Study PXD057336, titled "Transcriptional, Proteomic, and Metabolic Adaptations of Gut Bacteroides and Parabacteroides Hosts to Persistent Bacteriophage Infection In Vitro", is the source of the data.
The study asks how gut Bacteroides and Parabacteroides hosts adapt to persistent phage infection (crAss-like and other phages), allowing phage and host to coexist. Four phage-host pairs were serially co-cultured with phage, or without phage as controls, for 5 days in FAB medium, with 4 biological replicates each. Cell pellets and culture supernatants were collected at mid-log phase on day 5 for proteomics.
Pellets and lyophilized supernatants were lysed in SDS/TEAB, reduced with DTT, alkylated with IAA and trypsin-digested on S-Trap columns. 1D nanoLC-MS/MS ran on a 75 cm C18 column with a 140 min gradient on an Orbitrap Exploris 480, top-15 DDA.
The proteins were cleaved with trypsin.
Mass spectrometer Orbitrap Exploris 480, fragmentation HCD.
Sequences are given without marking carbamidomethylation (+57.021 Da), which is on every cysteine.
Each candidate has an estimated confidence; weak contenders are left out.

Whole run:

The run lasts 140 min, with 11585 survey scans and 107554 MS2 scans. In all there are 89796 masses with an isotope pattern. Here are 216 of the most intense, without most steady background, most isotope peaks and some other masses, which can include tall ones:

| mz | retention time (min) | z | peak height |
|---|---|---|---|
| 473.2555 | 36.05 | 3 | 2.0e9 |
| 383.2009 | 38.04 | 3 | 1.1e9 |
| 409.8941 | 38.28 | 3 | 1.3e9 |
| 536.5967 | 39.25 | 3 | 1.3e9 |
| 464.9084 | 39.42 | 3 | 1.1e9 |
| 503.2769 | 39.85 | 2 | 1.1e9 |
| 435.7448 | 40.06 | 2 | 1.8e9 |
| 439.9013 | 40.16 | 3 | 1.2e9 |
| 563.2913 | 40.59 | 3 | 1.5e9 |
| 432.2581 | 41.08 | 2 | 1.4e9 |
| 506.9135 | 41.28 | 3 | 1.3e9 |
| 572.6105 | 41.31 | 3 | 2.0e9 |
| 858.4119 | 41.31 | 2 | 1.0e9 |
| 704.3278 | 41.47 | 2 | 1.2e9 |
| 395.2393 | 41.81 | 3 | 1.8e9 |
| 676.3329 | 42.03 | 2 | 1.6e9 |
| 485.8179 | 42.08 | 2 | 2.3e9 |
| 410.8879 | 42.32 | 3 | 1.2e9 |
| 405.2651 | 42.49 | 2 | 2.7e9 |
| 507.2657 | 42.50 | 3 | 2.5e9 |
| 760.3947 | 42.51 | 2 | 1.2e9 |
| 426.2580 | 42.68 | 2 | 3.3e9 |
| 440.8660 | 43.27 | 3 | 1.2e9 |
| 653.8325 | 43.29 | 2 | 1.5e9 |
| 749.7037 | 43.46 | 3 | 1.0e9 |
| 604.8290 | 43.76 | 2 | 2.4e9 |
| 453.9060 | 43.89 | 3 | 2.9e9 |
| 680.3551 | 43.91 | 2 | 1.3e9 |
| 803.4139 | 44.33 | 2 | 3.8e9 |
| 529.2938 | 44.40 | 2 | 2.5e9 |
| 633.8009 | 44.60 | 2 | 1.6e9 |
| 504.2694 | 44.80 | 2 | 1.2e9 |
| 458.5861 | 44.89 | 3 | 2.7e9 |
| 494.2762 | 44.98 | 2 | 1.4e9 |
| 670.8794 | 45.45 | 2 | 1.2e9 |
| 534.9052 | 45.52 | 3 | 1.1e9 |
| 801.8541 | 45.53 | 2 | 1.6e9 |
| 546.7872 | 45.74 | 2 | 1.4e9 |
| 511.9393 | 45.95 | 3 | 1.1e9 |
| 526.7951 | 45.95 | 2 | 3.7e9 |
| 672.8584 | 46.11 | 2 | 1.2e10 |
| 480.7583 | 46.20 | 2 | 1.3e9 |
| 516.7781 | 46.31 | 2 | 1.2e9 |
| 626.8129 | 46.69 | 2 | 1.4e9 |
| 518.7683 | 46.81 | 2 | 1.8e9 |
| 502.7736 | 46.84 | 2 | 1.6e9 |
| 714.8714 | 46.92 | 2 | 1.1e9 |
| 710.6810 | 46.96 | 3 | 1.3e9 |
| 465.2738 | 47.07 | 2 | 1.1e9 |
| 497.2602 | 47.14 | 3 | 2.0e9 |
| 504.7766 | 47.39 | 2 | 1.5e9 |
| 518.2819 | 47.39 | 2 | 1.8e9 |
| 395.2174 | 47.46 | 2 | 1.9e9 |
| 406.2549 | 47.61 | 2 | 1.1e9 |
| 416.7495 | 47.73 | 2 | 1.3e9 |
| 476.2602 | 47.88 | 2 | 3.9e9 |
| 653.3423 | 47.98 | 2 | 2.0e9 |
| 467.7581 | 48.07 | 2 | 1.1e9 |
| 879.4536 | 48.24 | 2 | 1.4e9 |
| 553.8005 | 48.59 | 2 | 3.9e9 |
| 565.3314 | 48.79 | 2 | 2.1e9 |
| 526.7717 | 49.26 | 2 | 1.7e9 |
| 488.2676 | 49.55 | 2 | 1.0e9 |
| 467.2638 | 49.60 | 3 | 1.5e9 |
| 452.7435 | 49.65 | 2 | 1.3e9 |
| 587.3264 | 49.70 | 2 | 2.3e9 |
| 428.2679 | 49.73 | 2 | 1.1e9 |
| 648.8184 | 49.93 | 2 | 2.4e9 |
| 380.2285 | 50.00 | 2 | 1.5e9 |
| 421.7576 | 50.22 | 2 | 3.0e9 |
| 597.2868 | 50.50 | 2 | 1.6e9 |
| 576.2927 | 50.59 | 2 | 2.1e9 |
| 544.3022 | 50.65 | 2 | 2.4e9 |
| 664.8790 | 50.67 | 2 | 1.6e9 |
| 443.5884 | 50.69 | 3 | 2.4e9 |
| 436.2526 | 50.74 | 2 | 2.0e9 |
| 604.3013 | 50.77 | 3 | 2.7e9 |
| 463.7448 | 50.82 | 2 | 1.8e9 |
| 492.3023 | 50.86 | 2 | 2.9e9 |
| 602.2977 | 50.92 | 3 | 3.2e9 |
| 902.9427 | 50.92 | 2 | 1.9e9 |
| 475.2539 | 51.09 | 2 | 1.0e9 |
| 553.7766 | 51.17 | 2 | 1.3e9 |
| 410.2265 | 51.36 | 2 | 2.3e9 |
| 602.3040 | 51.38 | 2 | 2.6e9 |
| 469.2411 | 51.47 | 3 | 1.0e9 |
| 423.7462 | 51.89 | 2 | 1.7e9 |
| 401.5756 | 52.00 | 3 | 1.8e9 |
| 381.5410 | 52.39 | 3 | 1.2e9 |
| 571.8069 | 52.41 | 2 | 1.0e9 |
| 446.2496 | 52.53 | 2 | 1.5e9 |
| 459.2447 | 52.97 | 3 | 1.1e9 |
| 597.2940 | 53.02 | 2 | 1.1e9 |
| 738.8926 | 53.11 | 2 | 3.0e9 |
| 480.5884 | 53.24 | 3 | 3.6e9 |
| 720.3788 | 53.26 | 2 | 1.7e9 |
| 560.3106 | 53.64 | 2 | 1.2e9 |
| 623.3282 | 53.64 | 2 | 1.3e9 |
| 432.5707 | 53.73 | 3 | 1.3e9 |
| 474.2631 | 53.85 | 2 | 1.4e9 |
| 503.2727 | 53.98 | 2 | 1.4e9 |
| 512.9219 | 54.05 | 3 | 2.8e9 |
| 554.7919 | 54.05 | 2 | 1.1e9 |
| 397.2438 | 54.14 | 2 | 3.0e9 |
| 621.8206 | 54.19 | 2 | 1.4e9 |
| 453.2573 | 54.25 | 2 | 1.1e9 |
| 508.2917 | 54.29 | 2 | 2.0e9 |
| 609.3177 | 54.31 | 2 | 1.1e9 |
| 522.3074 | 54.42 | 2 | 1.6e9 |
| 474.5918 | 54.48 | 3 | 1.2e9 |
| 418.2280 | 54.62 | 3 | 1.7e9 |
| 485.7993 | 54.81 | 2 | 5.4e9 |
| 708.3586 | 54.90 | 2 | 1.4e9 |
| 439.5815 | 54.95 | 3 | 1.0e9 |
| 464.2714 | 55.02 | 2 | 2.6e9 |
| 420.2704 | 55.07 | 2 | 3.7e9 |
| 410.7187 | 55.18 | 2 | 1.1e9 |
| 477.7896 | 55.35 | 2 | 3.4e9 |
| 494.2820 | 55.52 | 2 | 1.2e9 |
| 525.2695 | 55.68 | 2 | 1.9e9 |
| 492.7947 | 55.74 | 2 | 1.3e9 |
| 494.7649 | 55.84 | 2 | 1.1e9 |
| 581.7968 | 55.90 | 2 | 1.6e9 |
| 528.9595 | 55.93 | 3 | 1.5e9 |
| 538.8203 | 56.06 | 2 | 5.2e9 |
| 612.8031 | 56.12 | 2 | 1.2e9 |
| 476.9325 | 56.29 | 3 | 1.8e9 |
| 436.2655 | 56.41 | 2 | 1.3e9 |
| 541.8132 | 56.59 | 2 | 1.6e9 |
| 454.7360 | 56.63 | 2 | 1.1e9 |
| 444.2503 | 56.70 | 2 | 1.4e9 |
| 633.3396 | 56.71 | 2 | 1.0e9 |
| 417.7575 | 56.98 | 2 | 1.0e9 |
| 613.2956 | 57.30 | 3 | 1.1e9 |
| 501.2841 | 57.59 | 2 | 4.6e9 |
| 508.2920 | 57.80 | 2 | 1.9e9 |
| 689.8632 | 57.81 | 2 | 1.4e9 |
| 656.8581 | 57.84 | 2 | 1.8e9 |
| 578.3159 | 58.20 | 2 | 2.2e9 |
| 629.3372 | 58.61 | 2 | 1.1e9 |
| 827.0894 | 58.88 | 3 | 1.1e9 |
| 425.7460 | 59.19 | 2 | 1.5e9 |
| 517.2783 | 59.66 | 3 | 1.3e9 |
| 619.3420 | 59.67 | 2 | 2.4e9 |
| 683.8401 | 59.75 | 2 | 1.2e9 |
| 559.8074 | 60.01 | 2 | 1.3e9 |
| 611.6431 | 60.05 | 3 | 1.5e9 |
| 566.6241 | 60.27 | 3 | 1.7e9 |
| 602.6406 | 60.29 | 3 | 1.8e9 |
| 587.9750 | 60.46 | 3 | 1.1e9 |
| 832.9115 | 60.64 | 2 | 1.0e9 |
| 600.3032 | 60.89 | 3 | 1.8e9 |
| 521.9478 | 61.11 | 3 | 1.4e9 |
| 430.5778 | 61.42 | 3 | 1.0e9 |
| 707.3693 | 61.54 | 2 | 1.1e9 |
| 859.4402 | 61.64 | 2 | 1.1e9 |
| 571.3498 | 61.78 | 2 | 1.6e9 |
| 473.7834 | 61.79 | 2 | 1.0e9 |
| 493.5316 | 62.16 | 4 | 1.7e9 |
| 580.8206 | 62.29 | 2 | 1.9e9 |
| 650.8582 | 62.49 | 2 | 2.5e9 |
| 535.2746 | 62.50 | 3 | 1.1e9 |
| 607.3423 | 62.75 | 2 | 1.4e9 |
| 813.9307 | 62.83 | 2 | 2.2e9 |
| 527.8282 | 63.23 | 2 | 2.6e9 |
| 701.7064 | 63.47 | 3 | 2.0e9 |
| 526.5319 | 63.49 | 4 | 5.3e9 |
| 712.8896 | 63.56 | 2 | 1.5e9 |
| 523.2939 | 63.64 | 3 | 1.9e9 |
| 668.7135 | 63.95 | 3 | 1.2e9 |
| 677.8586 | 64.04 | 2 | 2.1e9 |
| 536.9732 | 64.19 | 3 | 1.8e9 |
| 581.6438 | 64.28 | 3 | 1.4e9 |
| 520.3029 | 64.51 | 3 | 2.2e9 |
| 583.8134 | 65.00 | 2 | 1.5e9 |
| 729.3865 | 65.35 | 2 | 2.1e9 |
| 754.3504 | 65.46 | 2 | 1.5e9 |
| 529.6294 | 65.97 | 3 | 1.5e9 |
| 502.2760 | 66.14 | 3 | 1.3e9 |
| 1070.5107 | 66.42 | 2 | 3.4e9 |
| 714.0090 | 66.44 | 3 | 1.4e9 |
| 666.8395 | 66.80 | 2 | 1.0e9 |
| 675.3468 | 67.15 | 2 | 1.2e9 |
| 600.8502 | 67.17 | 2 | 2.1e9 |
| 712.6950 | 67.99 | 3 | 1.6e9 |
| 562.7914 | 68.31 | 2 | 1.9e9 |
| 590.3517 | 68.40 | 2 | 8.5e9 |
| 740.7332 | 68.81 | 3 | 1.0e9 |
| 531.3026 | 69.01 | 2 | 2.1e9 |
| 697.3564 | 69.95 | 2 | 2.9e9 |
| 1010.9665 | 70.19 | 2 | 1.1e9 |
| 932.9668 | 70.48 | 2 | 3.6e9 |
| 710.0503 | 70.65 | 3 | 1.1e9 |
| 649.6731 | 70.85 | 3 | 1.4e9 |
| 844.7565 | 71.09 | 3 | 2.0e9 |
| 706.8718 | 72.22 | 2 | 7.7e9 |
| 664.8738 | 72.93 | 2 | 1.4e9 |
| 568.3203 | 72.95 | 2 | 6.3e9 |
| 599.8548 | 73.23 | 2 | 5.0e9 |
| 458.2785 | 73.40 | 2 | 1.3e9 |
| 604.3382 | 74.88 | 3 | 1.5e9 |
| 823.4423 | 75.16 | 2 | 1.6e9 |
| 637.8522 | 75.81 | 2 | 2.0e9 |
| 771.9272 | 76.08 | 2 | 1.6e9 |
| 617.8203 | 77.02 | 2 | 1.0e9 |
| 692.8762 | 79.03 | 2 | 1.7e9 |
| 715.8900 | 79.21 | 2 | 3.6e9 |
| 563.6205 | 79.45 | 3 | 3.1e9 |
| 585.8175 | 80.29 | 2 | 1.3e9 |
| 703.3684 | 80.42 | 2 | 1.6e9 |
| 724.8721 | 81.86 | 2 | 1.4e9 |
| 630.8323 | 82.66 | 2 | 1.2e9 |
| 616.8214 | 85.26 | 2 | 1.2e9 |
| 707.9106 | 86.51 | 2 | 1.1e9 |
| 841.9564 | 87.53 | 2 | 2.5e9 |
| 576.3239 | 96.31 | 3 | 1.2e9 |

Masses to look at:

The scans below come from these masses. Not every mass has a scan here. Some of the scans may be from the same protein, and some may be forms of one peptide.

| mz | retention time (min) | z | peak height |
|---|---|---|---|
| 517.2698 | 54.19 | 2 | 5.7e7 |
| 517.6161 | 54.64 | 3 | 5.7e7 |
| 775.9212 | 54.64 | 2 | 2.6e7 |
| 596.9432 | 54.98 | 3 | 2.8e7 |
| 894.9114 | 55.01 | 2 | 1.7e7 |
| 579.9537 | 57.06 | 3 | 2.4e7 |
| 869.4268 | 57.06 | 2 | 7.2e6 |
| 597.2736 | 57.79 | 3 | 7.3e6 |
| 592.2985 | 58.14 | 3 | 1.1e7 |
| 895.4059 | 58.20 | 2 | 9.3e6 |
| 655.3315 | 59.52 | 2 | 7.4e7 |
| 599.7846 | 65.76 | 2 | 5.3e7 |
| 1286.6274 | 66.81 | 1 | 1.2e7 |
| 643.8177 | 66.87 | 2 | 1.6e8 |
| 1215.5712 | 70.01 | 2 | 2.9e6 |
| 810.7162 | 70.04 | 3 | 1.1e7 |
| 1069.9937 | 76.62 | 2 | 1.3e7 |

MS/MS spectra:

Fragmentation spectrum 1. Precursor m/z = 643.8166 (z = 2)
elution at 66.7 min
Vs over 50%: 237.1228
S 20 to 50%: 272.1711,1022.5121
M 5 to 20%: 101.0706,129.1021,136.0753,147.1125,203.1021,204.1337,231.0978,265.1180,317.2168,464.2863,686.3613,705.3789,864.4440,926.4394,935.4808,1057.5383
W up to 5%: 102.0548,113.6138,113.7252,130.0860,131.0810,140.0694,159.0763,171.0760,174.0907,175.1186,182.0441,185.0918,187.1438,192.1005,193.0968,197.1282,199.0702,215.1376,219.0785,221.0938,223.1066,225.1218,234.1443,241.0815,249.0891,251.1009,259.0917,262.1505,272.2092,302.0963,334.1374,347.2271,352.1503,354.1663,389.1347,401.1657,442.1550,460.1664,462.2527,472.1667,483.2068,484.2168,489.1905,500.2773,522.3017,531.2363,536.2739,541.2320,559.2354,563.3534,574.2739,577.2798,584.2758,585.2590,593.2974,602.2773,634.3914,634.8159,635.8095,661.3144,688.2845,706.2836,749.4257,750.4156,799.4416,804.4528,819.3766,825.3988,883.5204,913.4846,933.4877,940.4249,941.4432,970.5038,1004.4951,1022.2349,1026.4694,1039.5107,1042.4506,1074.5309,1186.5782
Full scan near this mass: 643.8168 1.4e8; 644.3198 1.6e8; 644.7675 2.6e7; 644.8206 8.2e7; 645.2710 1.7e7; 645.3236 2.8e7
Candidates:
* TYSADDAVFLGK - very high, 99%
From: TonB-dependent Receptor Plug Domain protein (BILFYP9_00454, A0A6N2R4F3, Bacteroides intestinalis)
What each peak is:
a2 237.1228
y10 1022.5121
b2 265.1180
y4 464.2863
imm(Y) 136.0753
y2 204.1337
y9 935.4808
y8 864.4440
y1 147.1125
y3 317.2168
y1-H2O 129.1021
y6 634.3914
b3 352.1503
parent-H2O^2 634.8159
b3-H2O 334.1374
y1-NH3 130.0860
y5 563.3534
int. SA 159.0763
int. ADD 302.0963
y10-H2O 1004.4951
int. DDAV 401.1657
int. YS-CO 223.1066
int. YS 251.1009
int. SA-CO 131.0810
y11^2 593.2974

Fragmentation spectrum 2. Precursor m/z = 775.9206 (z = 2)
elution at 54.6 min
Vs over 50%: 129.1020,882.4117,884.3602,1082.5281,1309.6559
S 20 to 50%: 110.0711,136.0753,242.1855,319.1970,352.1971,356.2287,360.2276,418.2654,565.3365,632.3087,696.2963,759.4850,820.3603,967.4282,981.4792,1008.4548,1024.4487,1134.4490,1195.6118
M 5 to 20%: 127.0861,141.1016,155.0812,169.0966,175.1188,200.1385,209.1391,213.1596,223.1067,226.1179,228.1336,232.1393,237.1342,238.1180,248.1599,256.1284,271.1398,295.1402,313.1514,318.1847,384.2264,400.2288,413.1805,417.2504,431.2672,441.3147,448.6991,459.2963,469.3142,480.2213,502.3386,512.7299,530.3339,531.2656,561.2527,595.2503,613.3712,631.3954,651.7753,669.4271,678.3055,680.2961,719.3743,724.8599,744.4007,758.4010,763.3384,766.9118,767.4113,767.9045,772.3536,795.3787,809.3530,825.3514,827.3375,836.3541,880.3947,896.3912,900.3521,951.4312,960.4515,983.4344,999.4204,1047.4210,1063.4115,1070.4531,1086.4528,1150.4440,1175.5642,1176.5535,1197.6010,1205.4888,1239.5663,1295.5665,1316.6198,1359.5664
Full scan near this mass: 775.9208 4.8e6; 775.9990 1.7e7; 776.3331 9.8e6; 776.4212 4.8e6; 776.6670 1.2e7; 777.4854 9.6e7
Candidates:
* LKNLTVSYTMPQR - very high, 99%
From: TonB-dependent Receptor Plug Domain protein (BILFYP9_00454, A0A6N2R4F3, Bacteroides intestinalis)
What each peak is:
y7 882.4117
y9 1082.5281
y11 1309.6559
y8 981.4792
imm(Y) 136.0753
b2 242.1855
y10 1195.6118
b3 356.2287
y3 400.2288
y12^2 719.3743
y6 795.3787
y1 175.1188
parent-NH3^2 767.4113
y4 531.2656
b4 469.3142
b6 669.4271
parent-H2O^2 766.9118
a4 441.3147
Likely co-fragmented peptide: TLHPDNM[Oxidation]AAGPASYGMTDTM[Oxidation]GR (3+), giving y2 232.1393, b3 352.1971, y4 480.2213, y5 595.2503, y6 696.2963, b7 825.3514, y7 827.3375, y8 884.3602, b8 896.3912, b9 967.4282, b10 1024.4487, y9 1047.4210, y10 1134.4490, y11 1205.4888, y13 1359.5664

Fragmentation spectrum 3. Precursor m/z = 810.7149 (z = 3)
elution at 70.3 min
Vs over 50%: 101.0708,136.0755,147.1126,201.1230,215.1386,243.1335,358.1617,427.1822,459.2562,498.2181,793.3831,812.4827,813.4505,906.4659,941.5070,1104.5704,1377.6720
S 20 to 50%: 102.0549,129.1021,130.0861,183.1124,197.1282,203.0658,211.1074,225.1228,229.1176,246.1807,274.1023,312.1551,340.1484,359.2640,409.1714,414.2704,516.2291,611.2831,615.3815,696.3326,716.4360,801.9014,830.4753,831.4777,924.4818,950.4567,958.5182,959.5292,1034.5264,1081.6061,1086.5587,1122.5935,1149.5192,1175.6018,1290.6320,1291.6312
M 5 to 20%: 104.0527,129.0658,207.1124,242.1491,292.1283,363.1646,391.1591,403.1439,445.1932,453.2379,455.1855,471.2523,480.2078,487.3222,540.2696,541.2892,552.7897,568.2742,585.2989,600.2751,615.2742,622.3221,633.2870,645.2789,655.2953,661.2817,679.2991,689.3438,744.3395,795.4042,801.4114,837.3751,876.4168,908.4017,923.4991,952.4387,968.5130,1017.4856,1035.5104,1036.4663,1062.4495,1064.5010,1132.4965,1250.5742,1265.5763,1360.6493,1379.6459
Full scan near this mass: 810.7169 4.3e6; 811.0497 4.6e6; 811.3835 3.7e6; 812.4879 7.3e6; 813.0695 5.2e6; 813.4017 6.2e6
Candidates:
* YKGFDPEINSNMQLGNYPNTK - very high, 99%
From: TonB-dependent Receptor Plug Domain protein (BILFYP9_00454, A0A6N2R4F3, Bacteroides intestinalis)
What each peak is:
y7 793.3831
y1 147.1126
imm(Y) 136.0755
y4 459.2562
y8 906.4659
imm(Q) 101.0708
y1-H2O 129.1021
imm(E) 102.0549
b5 611.2831
y1-NH3 130.0861
y9 1034.5264
b8 950.4567
b7 837.3751
y5 622.3221
imm(M) 104.0527
b11 1265.5763
b9 1064.5010
b11^2 633.2870

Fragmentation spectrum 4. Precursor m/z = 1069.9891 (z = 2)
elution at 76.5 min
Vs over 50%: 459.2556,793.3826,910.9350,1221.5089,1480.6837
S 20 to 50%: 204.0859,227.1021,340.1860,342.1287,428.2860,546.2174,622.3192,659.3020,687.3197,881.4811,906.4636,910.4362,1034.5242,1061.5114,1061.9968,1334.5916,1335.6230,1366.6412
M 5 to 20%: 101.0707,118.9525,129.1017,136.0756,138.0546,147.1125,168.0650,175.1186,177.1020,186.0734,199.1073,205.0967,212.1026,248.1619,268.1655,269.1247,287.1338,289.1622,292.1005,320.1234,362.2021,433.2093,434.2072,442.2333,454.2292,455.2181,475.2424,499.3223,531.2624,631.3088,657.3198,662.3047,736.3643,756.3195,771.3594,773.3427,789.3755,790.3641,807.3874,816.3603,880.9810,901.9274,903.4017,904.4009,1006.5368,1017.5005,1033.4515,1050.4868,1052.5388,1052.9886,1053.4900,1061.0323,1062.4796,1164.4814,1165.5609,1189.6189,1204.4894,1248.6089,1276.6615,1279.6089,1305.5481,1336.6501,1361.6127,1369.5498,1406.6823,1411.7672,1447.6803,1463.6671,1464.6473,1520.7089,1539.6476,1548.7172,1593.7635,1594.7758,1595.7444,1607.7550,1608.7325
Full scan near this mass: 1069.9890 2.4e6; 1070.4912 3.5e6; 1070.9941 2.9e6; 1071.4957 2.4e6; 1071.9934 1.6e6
Compared with scan 3, the neutral mass is about 291.16 Da lighter. Recurring here: that scan's y1, y4, y5, y7, y8 and y9. Shifted by that mass: that scan's b5 to 320.1234 (b3 here), b7 to 546.2174 (b5 here), b8 to 659.3020 (b6 here), b9 to 773.3427 (b7 here).
Candidates:
* GFDPEINSNMQLGNYPNTK - very high, 99%
From: TonB-dependent Receptor Plug Domain protein (BILFYP9_00454, A0A6N2R4F3, Bacteroides intestinalis)
What each peak is:
y4 459.2556
y13 1480.6837
y7 793.3826
y16^2 M+1 910.9350
y16^2 910.4362
b6 659.3020
y8 906.4636
y12 1366.6412
y5 622.3192
int. PEI 340.1860
b5 546.2174
int. DPE 342.1287
y9 1034.5242
y10 1165.5609
y11 1279.6089
y14 M+1 1594.7758
y16-NH3^2 901.9274
b3 320.1234
y14 1593.7635
a2 177.1020
b2 205.0967
int. PEIN 454.2292
y6 736.3643
b7 773.3427
y13-NH3 1463.6671
imm(Q) 101.0707
y9-NH3 1017.5005
y3 362.2021
y1 147.1125
a6 631.3088
y1-H2O 129.1017
b7-NH3 756.3195
y2 248.1619
imm(Y) 136.0756
y4-NH3 442.2333
Likely co-fragmented peptide: VYNDTTLLGMENQMNQNR (2+), giving y1 175.1186, y2 289.1622, y4 531.2624, y5 662.3047, y6 790.3641, b7 807.3874, y7 904.4009, y8 1033.4515, y9 1164.4814, y10 1221.5089, y11 1334.5916, y12 1447.6803, y13 1548.7172

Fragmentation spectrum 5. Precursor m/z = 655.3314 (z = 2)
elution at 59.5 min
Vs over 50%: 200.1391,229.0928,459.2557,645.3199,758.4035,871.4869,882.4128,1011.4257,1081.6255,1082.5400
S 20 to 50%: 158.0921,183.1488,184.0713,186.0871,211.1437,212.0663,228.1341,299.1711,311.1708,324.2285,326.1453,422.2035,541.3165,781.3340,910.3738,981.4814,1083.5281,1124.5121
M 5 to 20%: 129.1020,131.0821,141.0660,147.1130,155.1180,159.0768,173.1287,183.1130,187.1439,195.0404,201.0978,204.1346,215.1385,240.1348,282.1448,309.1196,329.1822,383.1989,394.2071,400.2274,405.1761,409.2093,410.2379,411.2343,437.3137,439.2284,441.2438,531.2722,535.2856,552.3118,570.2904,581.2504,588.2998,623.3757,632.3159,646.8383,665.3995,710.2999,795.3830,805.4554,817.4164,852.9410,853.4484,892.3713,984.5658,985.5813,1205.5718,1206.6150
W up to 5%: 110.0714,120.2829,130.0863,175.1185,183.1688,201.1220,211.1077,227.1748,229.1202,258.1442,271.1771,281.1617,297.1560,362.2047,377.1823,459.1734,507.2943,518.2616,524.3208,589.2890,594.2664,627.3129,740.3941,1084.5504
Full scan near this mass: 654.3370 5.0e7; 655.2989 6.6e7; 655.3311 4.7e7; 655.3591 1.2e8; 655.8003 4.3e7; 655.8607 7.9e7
Against scan 2, this peptide measures about 241.18 Da lighter. Shared peaks include that scan's y1, y3, y4, y6, y7, y8 and y9. Moved by the same mass: scan 2's b4 to 228.1341 (b2 here).
Candidates:
* NLTVSYTMPQR - very high, 99%
From: TonB-dependent Receptor Plug Domain protein (BILFYP9_00454, A0A6N2R4F3, Bacteroides intestinalis)
What each peak is:
y7 882.4128
y9 1082.5400
a2 200.1391
y1-NH3 158.0921
y8 981.4814
b2 228.1341
b3-H2O 311.1708
y3 400.2274
y5 632.3159
y6 795.3830
b3 329.1822
y3-NH3 383.1989
y4 531.2722
b4-H2O 410.2379
b2-NH3 211.1077
y1 175.1185
Likely co-fragmented peptide: NALTEAEGDFDK (2+), giving y1 147.1130, b2 186.0871, b3 299.1711, y3 409.2093, y6 710.2999, y7 781.3340, y8 910.3738, y9 1011.4257, y10 1124.5121

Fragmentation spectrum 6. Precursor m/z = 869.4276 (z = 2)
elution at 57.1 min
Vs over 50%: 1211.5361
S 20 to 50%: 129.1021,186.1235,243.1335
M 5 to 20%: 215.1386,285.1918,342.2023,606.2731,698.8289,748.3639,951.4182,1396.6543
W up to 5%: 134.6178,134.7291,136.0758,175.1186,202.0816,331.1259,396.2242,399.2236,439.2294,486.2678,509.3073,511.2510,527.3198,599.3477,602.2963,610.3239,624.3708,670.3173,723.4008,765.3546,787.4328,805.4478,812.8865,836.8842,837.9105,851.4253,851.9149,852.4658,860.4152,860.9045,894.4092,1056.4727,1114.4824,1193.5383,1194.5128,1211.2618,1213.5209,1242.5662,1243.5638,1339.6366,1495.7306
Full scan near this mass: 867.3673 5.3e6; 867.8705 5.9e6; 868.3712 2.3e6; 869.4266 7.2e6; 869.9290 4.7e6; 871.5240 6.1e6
Candidates:
* LEVGKPYGEYYYTR - very high, 99%
From: TonB-dependent Receptor Plug Domain protein (BILFYP9_00454, A0A6N2R4F3, Bacteroides intestinalis)
What each peak is:
y9 1211.5361
b2 243.1335
int. GK 186.1235
int. VGK 285.1918
y12^2 748.3639
y11 1396.6543
y9^2 606.2731
a2 215.1386
y11^2 698.8289
y7 951.4182
b3 342.2023
y8 1114.4824
y10^2 670.3173
b4 399.2236
y5 765.3546
b5 527.3198
y1 175.1186
y12 1495.7306
y10 1339.6366
y13^2 812.8865
parent-H2O^2 860.4152
imm(Y) 136.0758
y9-NH3 1194.5128
y3 439.2294
b5-H2O 509.3073
b6 624.3708
y4 602.2963
b7 787.4328

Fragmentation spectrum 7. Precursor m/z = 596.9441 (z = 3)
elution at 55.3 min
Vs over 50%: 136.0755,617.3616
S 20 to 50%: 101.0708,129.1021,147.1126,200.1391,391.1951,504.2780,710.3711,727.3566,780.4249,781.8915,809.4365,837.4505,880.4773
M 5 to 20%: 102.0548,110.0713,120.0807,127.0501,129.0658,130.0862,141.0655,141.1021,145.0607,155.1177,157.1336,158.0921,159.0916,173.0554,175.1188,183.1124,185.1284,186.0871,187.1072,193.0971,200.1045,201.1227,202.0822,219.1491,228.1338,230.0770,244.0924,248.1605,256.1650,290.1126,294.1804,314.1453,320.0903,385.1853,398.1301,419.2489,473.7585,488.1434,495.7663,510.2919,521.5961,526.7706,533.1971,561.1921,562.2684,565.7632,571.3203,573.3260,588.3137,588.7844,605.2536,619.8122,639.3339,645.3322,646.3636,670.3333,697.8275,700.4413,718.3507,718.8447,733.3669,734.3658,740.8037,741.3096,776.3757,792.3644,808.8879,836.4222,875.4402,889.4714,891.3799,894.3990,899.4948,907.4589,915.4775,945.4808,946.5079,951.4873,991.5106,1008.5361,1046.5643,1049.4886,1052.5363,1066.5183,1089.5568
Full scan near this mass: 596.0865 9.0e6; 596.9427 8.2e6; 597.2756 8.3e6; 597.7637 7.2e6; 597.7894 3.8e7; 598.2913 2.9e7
Candidates:
* DGYNTWYDKNGNLTK - very high, 99%
From: TonB-dependent Receptor Plug Domain protein (BILFYP9_00454, A0A6N2R4F3, Bacteroides intestinalis)
What each peak is:
imm(Y) 136.0755
y1-H2O 129.1021
y1 147.1126
y12^2 727.3566
y9 1052.5363
y12-NH3^2 718.8447
y11^2 670.3333
y10^2 619.8122
y1-NH3 130.0862
imm(W) 159.0916
y8 889.4714
a2 145.0607
y12-H2O^2 718.3507
b2 173.0554
y2 248.1605
y9^2 526.7706
y13^2 808.8879
b5-H2O 533.1971
Likely co-fragmented peptide: GADNGYLLTDR (2+), giving b2 129.0658, y1 175.1188, b3 244.0924, y3 391.1951, y4 504.2780, y5 617.3616, y6 780.4249, y7 837.4505, y8 951.4873, y9 1066.5183

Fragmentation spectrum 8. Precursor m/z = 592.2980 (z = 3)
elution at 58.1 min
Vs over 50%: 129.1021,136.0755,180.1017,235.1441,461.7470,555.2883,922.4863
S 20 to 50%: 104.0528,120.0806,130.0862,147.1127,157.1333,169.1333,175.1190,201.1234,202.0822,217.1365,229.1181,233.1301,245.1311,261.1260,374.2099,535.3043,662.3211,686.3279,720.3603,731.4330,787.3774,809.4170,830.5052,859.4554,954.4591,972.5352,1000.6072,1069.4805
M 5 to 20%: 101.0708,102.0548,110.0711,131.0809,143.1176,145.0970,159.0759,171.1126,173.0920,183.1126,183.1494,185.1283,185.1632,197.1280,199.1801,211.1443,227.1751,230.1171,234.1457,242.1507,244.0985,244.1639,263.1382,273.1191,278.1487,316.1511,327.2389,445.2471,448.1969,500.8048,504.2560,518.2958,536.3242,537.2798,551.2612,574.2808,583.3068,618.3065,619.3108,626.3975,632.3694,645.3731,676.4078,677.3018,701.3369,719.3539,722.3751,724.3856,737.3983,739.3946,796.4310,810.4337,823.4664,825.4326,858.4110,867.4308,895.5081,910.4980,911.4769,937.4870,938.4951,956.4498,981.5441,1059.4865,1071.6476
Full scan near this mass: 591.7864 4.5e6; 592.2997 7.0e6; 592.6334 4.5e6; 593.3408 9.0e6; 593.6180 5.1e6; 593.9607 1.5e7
Candidates:
* LM[Oxidation]LLSAASNATMPSHSK - very high, 99%
From: TonB-dependent Receptor Plug Domain protein (BILFYP9_00454, A0A6N2R4F3, Bacteroides intestinalis)
What each peak is:
y5 555.2883
y1-H2O 129.1021
b2 261.1260
y7 787.3774
y1 147.1127
y6 686.3279
imm(M) 104.0528
b3 374.2099
y1-NH3 130.0862
a2 233.1301
imm(H) 110.0711
y8 858.4110
y2 234.1457
y10 1059.4865
b2-CH4SO 197.1280
int. ASN 273.1191
y5-H2O 537.2798
y14^2 701.3369
y5^2 278.1487

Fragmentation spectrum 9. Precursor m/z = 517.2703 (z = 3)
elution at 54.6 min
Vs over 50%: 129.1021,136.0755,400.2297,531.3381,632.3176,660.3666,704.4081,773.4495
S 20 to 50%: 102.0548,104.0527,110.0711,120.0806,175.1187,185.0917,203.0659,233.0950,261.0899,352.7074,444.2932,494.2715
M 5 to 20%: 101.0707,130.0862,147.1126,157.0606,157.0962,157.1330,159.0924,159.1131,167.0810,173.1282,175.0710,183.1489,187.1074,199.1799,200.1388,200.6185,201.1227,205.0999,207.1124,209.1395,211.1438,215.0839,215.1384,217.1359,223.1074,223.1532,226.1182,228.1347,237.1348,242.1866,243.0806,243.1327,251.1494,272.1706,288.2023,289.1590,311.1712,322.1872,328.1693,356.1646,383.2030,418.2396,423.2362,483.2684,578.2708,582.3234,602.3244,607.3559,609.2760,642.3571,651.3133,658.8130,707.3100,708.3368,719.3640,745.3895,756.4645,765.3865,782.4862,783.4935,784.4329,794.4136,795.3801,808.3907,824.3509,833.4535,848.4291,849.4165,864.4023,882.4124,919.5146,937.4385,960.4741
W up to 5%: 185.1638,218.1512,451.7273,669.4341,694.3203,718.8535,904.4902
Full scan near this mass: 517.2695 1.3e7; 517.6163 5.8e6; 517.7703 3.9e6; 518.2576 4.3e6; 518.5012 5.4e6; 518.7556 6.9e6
Candidates: no peptide assigned

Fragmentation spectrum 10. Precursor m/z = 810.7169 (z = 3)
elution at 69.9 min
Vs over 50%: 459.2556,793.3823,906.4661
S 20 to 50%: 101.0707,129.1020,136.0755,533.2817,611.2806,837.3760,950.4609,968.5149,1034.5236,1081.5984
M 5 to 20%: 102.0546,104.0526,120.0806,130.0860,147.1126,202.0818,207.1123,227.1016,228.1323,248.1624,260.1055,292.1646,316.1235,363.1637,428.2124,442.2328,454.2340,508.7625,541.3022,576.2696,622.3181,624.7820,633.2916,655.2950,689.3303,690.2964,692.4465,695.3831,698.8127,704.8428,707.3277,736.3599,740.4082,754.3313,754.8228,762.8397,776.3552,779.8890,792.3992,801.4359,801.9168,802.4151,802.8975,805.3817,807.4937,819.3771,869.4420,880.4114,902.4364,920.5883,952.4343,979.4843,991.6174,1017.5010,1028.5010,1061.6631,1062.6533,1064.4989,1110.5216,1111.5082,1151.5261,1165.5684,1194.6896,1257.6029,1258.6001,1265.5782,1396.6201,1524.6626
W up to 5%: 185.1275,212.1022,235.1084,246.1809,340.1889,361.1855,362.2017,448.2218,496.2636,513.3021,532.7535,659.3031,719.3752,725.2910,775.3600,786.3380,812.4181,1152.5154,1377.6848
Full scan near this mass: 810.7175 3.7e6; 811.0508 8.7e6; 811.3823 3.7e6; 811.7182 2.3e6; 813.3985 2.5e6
The same precursor as scan 3 and at about the same time. Shared peaks include scan 3's b11, b11^2, y1, y4, y5, y7, y8 and y9.
Candidates:
* YKGFDPEINSNMQLGNYPNTK - very high, 99%
From: TonB-dependent Receptor Plug Domain protein (BILFYP9_00454, A0A6N2R4F3, Bacteroides intestinalis)
What each peak is:
y7 793.3823
y4 459.2556
y8 906.4661
y1-H2O 129.1020
b5 611.2806
imm(Y) 136.0755
y9 1034.5236
imm(Q) 101.0707
b8 950.4609
b7 837.3760
y5 622.3181
y1 147.1126
imm(M) 104.0526
y9-NH3 1017.5010
b11 1265.5782
int. PE 227.1016
int. NS 202.0818
b12^2 698.8127
y6 736.3599
b2 292.1646
y10 1165.5684
b9 1064.4989
y4-NH3 442.2328
b12 1396.6201
b13-NH3^2 754.3313
b13^2 762.8397
int. IN 228.1323
b11^2 633.2916
y7-NH3 776.3552
int. MQ 260.1055
y1-NH3 130.0860
int. NSN 316.1235
b11-NH3^2 624.7820
b10 1151.5261
y2 248.1624
b12-NH3^2 690.2964
y9-H2O^2 508.7625
b10^2 576.2696
imm(F) 120.0806
b14^2 819.3771
imm(E) 102.0546
b13 1524.6626
int. PN 212.1022
b9^2 532.7535
y3 362.2017
Likely co-fragmented peptide: AYQFMVDNGYNAVK (2+), giving b2 235.1084, y2 246.1809, b3 363.1637, y8 880.4114, y9 979.4843, y10 1110.5216

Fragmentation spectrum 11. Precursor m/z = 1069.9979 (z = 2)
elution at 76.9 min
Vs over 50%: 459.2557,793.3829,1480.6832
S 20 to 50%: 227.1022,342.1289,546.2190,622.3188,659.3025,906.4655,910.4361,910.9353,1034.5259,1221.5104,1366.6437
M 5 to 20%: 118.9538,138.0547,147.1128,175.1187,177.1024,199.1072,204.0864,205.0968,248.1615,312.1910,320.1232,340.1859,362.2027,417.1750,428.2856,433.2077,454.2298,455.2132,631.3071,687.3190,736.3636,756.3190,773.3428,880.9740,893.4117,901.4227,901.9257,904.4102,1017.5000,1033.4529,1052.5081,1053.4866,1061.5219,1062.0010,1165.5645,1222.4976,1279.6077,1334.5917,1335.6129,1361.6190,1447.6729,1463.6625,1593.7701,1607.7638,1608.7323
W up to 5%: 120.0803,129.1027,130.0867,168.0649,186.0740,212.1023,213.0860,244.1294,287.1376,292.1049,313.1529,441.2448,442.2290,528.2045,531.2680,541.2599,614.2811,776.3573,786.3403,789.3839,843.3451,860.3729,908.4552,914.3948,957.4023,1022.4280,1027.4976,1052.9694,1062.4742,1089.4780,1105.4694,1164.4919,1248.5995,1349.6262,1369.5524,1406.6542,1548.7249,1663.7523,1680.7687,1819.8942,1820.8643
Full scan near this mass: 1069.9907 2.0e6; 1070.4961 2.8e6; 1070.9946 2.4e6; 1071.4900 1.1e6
Same precursor as scan 4 and at about the same time. Recurring here: scan 4's y8, y9, y10, y11, y12, y13, y14 and y16^2.
Candidates:
* GFDPEINSNMQLGNYPNTK - very high, 99%
From: TonB-dependent Receptor Plug Domain protein (BILFYP9_00454, A0A6N2R4F3, Bacteroides intestinalis)
What each peak is:
y4 459.2557
y13 1480.6832
y7 793.3829
int. PE 227.1022
y16^2 M+1 910.9353
y16^2 910.4361
y8 906.4655
b6 659.3025
y12 1366.6437
y5 622.3188
int. DPE 342.1289
y9 1034.5259
b5 546.2190
y10 1165.5645
int. PEI 340.1859
y16-NH3^2 901.9257
y11 1279.6077
y14 1593.7701
b3 320.1232
y13-NH3 1463.6625
b2 205.0968
int. PE-CO 199.1072
int. PEIN 454.2298
y2 248.1615
a2 177.1024
y9-NH3 1017.5000
y6 736.3636
y3 362.2027
b7 773.3428
y11-H2O^2 631.3071
b4 417.1750
int. DPEI 455.2132
y16-H2O^2 901.4227
b7-NH3 756.3190
y1 147.1128
b8 860.3729
y4-H2O 441.2448
y4-NH3 442.2290
int. PN 212.1023
int. PNT 313.1529
int. PEINS 541.2599
b5-H2O 528.2045
y7-NH3 776.3573
imm(F) 120.0803
b8-NH3 843.3451
b9-NH3 957.4023
y12-NH3 1349.6262
int. DP 213.0860
b10 1105.4694
y1-NH3 130.0867
y1-H2O 129.1027

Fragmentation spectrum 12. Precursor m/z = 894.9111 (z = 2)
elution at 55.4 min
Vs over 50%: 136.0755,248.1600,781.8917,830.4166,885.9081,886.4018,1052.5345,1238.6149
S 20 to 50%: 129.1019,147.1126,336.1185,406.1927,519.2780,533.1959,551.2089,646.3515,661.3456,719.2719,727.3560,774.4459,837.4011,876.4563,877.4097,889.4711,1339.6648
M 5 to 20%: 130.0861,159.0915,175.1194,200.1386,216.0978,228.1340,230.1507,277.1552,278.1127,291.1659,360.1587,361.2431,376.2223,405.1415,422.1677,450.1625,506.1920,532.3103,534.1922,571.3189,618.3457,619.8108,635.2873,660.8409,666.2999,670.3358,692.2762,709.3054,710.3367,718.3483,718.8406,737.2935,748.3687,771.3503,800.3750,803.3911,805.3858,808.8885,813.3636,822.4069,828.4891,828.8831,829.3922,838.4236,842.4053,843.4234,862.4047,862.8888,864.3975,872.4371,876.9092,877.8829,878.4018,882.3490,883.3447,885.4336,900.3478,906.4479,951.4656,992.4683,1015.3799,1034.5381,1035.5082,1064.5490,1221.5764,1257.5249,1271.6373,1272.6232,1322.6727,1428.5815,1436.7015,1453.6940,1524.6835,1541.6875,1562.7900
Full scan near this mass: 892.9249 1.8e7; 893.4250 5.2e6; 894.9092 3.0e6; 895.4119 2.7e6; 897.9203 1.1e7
The same neutral mass as scan 7, in a different charge state and at about the same time. The peaks in common include scan 7's y1, y2, y8, y9, y10^2, y11^2, y12^2 and y13^2.
Candidates:
* DGYNTWYDKNGNLTK - very high, 99%
From: TonB-dependent Receptor Plug Domain protein (BILFYP9_00454, A0A6N2R4F3, Bacteroides intestinalis)
What each peak is:
parent-NH3^2 886.4018
y9 1052.5345
imm(Y) 136.0755
y10 1238.6149
y2 248.1600
parent-H2O^2 885.9081
y8 889.4711
y1 147.1126
y14^2 837.4011
y12^2 727.3560
b5 551.2089
y11 1339.6648
y7 774.4459
y1-H2O 129.1019
b3 336.1185
y6 646.3515
b5-H2O 533.1959
b6-H2O 719.2719
y12 1453.6940
y13^2 808.8885
b4 450.1625
a4 422.1677
y5 532.3103
y11^2 670.3358
y14-NH3^2 M+1 829.3922
int. NT 216.0978
int. NL-CO 200.1386
y1-NH3 130.0861
y3 361.2431
int. YN 278.1127
b12 1428.5815
y12-NH3^2 718.8406
y9-NH3 1035.5082
y14-NH3^2 828.8831
y10^2 619.8108
int. NL 228.1340
y12-H2O^2 718.3483
b6 737.2935
y2-H2O 230.1507
imm(W) 159.0915
b7-H2O M+1 883.3447
b7-H2O 882.3490
y13-NH3^2 800.3750
b10 1257.5249
b8 1015.3799
b7 900.3478

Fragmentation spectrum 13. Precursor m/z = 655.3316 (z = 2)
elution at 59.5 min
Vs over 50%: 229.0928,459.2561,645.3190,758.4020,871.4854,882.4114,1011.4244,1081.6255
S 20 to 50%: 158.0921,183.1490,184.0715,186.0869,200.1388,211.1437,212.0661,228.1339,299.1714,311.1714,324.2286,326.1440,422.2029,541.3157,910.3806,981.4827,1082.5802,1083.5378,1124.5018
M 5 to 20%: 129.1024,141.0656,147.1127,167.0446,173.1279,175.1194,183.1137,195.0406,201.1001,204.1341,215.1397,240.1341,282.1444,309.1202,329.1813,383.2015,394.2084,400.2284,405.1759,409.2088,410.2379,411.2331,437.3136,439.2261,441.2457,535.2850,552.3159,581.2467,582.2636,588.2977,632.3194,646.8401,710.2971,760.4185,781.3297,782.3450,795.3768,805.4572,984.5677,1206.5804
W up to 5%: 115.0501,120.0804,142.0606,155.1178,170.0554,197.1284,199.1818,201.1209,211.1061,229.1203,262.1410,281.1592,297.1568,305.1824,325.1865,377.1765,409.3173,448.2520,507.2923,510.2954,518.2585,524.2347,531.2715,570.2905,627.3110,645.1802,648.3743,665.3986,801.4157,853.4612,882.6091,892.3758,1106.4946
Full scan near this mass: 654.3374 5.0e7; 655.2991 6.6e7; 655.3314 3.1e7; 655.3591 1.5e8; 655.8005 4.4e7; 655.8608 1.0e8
The same precursor as scan 5 and at about the same time. Recurring here: scan 5's b3, y1, y3, y4, y5, y6, y7 and y8.
Candidates:
* NLTVSYTMPQR - very high, 99%
From: TonB-dependent Receptor Plug Domain protein (BILFYP9_00454, A0A6N2R4F3, Bacteroides intestinalis)
What each peak is:
y7 882.4114
a2 200.1388
y1-NH3 158.0921
y8 981.4827
b3-H2O 311.1714
b2 228.1339
y3 400.2284
b3 329.1813
y6 795.3768
y5 632.3194
y3-NH3 383.2015
y1 175.1194
b4-H2O 410.2379
y4 531.2715
b2-NH3 211.1061
Likely co-fragmented peptide: NALTEAEGDFDK (2+), giving y1 147.1127, b2 186.0869, y2 262.1410, b3 299.1714, y3 409.2088, y4 524.2347, y6 710.2971, y7 781.3297, y8 910.3806, y9 1011.4244, y10 1124.5018

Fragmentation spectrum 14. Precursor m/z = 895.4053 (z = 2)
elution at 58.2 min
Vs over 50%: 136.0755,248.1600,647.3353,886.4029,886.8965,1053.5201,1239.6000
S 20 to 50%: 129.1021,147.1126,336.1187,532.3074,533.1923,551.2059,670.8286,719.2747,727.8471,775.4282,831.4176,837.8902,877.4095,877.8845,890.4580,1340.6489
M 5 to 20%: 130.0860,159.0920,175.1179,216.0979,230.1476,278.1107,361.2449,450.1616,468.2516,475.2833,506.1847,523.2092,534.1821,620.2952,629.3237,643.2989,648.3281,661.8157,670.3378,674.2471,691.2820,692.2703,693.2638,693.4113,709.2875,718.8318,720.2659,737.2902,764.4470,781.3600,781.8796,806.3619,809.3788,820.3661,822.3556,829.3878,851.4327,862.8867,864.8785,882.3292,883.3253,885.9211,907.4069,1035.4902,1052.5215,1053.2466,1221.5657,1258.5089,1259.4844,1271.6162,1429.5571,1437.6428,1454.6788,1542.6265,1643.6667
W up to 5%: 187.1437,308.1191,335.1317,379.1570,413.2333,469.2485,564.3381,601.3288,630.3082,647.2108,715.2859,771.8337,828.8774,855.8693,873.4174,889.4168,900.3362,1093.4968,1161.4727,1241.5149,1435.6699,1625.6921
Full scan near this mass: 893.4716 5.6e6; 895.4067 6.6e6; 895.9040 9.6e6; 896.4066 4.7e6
Relative to scan 7, the neutral mass is about 0.99 Da heavier. Shared peaks include that scan's y1 and y2. Moved by the same mass, divided by the ion's charge: scan 7's y8 to 890.4580, y9 to 1053.5201, y10^2 to 620.2952, y11^2 to 670.8286, y12^2 to 727.8471.
Candidates:
* DGYNTWYDKN[Deamidated]GNLTK - very high, 99%
From: TonB-dependent Receptor Plug Domain protein (BILFYP9_00454, A0A6N2R4F3, Bacteroides intestinalis)
What each peak is:
y9 1053.5201
parent-NH3^2 886.8965
imm(Y) 136.0755
y10 1239.6000
y6 647.3353
parent-H2O^2 886.4029
y2 248.1600
y5 532.3074
y8 890.4580
y7 775.4282
y14^2 837.8902
y11 1340.6489
y12^2 727.8471
b5 551.2059
y1 147.1126
y1-H2O 129.1021
b5-H2O 533.1923
b3 336.1187
y11^2 670.8286
b6-H2O 719.2747
b10 1258.5089
b4 450.1616
y1-NH3 130.0860
int. NT 216.0979
b12 1429.5571
y13^2 809.3788
b6 737.2902
y12 1454.6788
y14-NH3^2 829.3878
imm(W) 159.0920
y3 361.2449
b5-NH3 534.1821
b6-NH3 720.2659
int. YN 278.1107
y10^2 620.2952
y2-H2O 230.1476
b7-NH3 883.3253
b7-H2O 882.3292
y4 475.2833
y6-H2O 629.3237
b14^2 822.3556
y11-H2O^2 661.8157
int. GYN 335.1317
y6-NH3 630.3082
b12^2 715.2859
b13^2 771.8337
b14-H2O 1625.6921
y14-H2O^2 828.8774
a3 308.1191

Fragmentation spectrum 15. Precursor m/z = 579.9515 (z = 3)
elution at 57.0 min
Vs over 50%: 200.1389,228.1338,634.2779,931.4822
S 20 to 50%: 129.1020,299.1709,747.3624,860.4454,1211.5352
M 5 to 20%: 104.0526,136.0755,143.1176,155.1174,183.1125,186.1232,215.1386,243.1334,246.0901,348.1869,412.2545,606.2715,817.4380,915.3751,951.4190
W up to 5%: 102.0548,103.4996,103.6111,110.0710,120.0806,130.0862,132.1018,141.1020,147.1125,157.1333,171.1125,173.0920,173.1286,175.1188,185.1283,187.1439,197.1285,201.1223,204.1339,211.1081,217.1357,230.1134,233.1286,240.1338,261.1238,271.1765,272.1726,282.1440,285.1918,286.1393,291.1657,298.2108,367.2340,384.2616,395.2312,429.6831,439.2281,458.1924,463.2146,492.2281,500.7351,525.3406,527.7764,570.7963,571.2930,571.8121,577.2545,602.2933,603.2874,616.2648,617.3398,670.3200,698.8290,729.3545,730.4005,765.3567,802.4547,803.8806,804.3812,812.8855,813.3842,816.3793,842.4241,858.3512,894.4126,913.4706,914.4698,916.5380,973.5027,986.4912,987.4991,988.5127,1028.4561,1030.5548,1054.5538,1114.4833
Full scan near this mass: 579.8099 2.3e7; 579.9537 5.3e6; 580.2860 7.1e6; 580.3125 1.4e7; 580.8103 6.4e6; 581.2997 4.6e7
The same neutral mass as scan 6, in a different charge state and at about the same time. The peaks in common include scan 6's y5, y7, y8, y9, y9^2, y10^2, y11^2 and y13^2.
Candidates:
* LEVGKPYGEYYYTR - very high, 99%
From: TonB-dependent Receptor Plug Domain protein (BILFYP9_00454, A0A6N2R4F3, Bacteroides intestinalis)
What each peak is:
y9 1211.5352
a2 215.1386
b2 243.1334
imm(Y) 136.0755
y9^2 606.2715
y7 951.4190
y4 602.2933
y3 439.2281
y5 765.3567
y13^2 M+1 813.3842
y8 1114.4833
y11^2 698.8290
imm(E) 102.0548
y13^2 812.8855
y13-H2O^2 M+1 804.3812
y10^2 670.3200
y1 175.1188
y13-H2O^2 803.8806
b9 973.5027
Likely co-fragmented peptide: NIALLGNDGSGK (2+), giving y1 147.1125, y2 204.1339, b2 228.1338, y3 291.1657, b3 299.1709, y4 348.1869, b4 412.2545, y5 463.2146, b5 525.3406, y6 577.2545, y7 634.2779, y8 747.3624, y9 860.4454, y10 931.4822

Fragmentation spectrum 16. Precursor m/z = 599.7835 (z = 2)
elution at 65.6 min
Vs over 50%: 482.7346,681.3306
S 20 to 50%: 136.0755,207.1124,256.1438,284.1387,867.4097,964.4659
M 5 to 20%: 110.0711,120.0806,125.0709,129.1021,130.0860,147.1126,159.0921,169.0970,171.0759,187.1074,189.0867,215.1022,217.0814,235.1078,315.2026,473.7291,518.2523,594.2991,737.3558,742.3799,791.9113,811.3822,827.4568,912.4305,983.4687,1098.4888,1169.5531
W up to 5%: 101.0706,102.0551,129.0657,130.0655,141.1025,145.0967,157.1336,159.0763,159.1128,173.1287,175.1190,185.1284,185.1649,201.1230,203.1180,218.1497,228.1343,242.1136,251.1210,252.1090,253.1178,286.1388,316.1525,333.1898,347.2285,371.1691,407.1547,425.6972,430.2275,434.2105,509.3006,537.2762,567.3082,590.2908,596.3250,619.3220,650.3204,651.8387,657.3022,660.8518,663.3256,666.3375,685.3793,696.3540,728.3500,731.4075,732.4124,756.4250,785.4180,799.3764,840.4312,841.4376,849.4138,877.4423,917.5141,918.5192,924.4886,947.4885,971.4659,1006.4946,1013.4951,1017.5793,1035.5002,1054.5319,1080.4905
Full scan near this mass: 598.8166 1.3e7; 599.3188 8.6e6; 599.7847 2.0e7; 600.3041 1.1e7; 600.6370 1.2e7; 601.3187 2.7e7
Candidates:
* YAPWSGGFGTR - very high, 99%
From: TonB-dependent Receptor Plug Domain protein (BILFYP9_00454, A0A6N2R4F3, Bacteroides intestinalis)
What each peak is:
y9^2 482.7346
y7 681.3306
y8 867.4097
y9 964.4659
int. PW 284.1387
imm(Y) 136.0755
int. PW-CO 256.1438
a2 207.1124
y6 594.2991
y9-H2O^2 473.7291
imm(F) 120.0806
b2 235.1078
int. AP 169.0970
imm(W) 159.0921
y10^2 518.2523
int. PWS 371.1691
y1 175.1190
y5 537.2762
y8^2 434.2105
y8-NH3^2 425.6972
y3 333.1898
int. AP-CO 141.1025
y10 1035.5002
int. GT 159.0763
y7-H2O 663.3256
Likely co-fragmented peptide: TDVYENLHAAGVVDPAK (3+), giving y1 147.1126, b2 217.0814, y2 218.1497, y3 315.2026, b3 316.1525, y4 430.2275, y8 756.4250, y9 827.4568

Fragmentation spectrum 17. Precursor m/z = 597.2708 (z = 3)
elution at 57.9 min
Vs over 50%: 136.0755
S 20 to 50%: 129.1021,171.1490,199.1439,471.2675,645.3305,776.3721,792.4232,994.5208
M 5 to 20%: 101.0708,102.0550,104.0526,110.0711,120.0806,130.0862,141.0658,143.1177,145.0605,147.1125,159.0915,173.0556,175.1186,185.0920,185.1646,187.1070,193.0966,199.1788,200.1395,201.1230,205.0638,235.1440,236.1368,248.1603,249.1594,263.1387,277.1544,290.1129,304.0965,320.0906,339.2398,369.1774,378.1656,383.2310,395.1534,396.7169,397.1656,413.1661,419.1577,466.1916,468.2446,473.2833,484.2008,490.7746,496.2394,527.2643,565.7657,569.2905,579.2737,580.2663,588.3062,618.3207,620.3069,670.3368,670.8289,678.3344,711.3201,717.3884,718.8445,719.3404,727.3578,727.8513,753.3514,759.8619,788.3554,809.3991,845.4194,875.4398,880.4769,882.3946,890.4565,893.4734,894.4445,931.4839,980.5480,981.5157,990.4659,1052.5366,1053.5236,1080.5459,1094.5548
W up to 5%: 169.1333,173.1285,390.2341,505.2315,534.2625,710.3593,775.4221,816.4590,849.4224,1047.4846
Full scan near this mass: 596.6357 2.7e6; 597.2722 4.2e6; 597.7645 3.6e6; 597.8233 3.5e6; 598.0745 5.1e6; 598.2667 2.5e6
The same neutral mass as scan 14, at another charge and at about the same time. Recurring here: that scan's y1, y2, y7, y8, y9, y10^2, y11^2 and y12^2.
Candidates:
* DGYNTWYDKN[Deamidated]GNLTK - moderate, 80%
* DGYNTWYDKNGN[Deamidated]LTK - very low, 10%
The doubt is over which residue is modified.
From: TonB-dependent Receptor Plug Domain protein (BILFYP9_00454, A0A6N2R4F3, Bacteroides intestinalis)
What each peak is (top candidate):
imm(Y) 136.0755
y1-H2O 129.1021
y12^2 727.8513
y1 147.1125
y12-NH3^2 719.3404
y11^2 670.8289
y10^2 620.3069
y9 1053.5236
imm(W) 159.0915
y1-NH3 130.0862
a2 145.0605
y12-H2O^2 718.8445
b2 173.0556
y8 890.4565
y2 248.1603
y9^2 527.2643
y7 775.4221

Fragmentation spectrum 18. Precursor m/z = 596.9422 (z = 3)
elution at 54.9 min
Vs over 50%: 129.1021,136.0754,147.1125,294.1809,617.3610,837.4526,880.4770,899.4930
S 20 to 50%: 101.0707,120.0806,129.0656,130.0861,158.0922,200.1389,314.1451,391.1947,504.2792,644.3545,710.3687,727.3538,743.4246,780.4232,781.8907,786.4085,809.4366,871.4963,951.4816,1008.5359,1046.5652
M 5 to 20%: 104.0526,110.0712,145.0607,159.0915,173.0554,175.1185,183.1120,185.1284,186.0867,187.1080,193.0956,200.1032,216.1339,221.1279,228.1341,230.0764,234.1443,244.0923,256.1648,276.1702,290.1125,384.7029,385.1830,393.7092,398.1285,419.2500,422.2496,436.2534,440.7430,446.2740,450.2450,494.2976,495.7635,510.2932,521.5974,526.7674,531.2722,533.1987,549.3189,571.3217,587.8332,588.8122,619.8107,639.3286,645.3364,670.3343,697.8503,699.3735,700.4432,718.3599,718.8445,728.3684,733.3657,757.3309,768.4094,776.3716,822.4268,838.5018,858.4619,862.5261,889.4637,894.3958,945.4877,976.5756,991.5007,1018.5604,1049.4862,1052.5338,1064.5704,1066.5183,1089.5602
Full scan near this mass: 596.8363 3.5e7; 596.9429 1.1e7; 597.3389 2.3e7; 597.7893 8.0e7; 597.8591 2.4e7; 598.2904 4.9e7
The same neutral mass as scan 12, at another charge and at about the same time. Recurring here: scan 12's y1, y8, y9, y10^2, y11^2 and y12^2.
Candidates:
* DGYNTWYDKNGNLTK - very high, 99%
From: TonB-dependent Receptor Plug Domain protein (BILFYP9_00454, A0A6N2R4F3, Bacteroides intestinalis)
What each peak is:
imm(Y) 136.0754
y1-H2O 129.1021
y1 147.1125
y1-NH3 130.0861
y12^2 727.3538
y12-NH3^2 718.8445
y9 1052.5338
y10^2 619.8107
y11^2 670.3343
y8 889.4637
imm(W) 159.0915
a2 145.0607
b5-H2O 533.1987
y9^2 526.7674
b2 173.0554
Likely co-fragmented peptide: NAQAVAEYLSK (2+), giving b2 186.0867, y2 234.1443, b3 314.1451, b4 385.1830, y4 510.2932, y5 639.3286, y6 710.3687, y7 809.4366, y8 880.4770, y9 1008.5359

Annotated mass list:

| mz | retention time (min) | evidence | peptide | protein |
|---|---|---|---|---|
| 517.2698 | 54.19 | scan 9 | unknown | - |
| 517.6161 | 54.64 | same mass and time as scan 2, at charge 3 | LKNLTVSYTMPQR | TonB-dependent Receptor Plug Domain protein (A0A6N2R4F3) |
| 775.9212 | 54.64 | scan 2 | LKNLTVSYTMPQR | TonB-dependent Receptor Plug Domain protein (A0A6N2R4F3) |
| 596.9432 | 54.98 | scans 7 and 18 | DGYNTWYDKNGNLTK | TonB-dependent Receptor Plug Domain protein (A0A6N2R4F3) |
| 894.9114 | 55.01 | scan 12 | DGYNTWYDKNGNLTK | TonB-dependent Receptor Plug Domain protein (A0A6N2R4F3) |
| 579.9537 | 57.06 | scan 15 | LEVGKPYGEYYYTR | TonB-dependent Receptor Plug Domain protein (A0A6N2R4F3) |
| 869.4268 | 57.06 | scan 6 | LEVGKPYGEYYYTR | TonB-dependent Receptor Plug Domain protein (A0A6N2R4F3) |
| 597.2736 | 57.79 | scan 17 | DGYNTWYDKN[Deamidated]GNLTK (site uncertain) | TonB-dependent Receptor Plug Domain protein (A0A6N2R4F3) |
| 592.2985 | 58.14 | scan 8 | LM[Oxidation]LLSAASNATMPSHSK | TonB-dependent Receptor Plug Domain protein (A0A6N2R4F3) |
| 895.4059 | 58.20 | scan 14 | DGYNTWYDKN[Deamidated]GNLTK | TonB-dependent Receptor Plug Domain protein (A0A6N2R4F3) |
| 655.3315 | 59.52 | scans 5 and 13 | NLTVSYTMPQR | TonB-dependent Receptor Plug Domain protein (A0A6N2R4F3) |
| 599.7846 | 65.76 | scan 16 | YAPWSGGFGTR | TonB-dependent Receptor Plug Domain protein (A0A6N2R4F3) |
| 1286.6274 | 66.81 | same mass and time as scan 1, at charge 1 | TYSADDAVFLGK | TonB-dependent Receptor Plug Domain protein (A0A6N2R4F3) |
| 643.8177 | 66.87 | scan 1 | TYSADDAVFLGK | TonB-dependent Receptor Plug Domain protein (A0A6N2R4F3) |
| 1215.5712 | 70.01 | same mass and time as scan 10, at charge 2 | YKGFDPEINSNMQLGNYPNTK | TonB-dependent Receptor Plug Domain protein (A0A6N2R4F3) |
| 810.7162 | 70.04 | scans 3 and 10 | YKGFDPEINSNMQLGNYPNTK | TonB-dependent Receptor Plug Domain protein (A0A6N2R4F3) |
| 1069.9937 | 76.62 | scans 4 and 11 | GFDPEINSNMQLGNYPNTK | TonB-dependent Receptor Plug Domain protein (A0A6N2R4F3) |

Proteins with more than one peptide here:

- Scans 1, 2, 3, 4, 5, 6, 7, 8, 10, 11, 12, 13, 14, 15, 16, 17 and 18: 9 peptides of TonB-dependent Receptor Plug Domain protein (BILFYP9_00454, A0A6N2R4F3, Bacteroides intestinalis). These scans cover residues 541-557, 780-793, 801-827, 830-840, 918-930 and 956-976 of its 986 residues.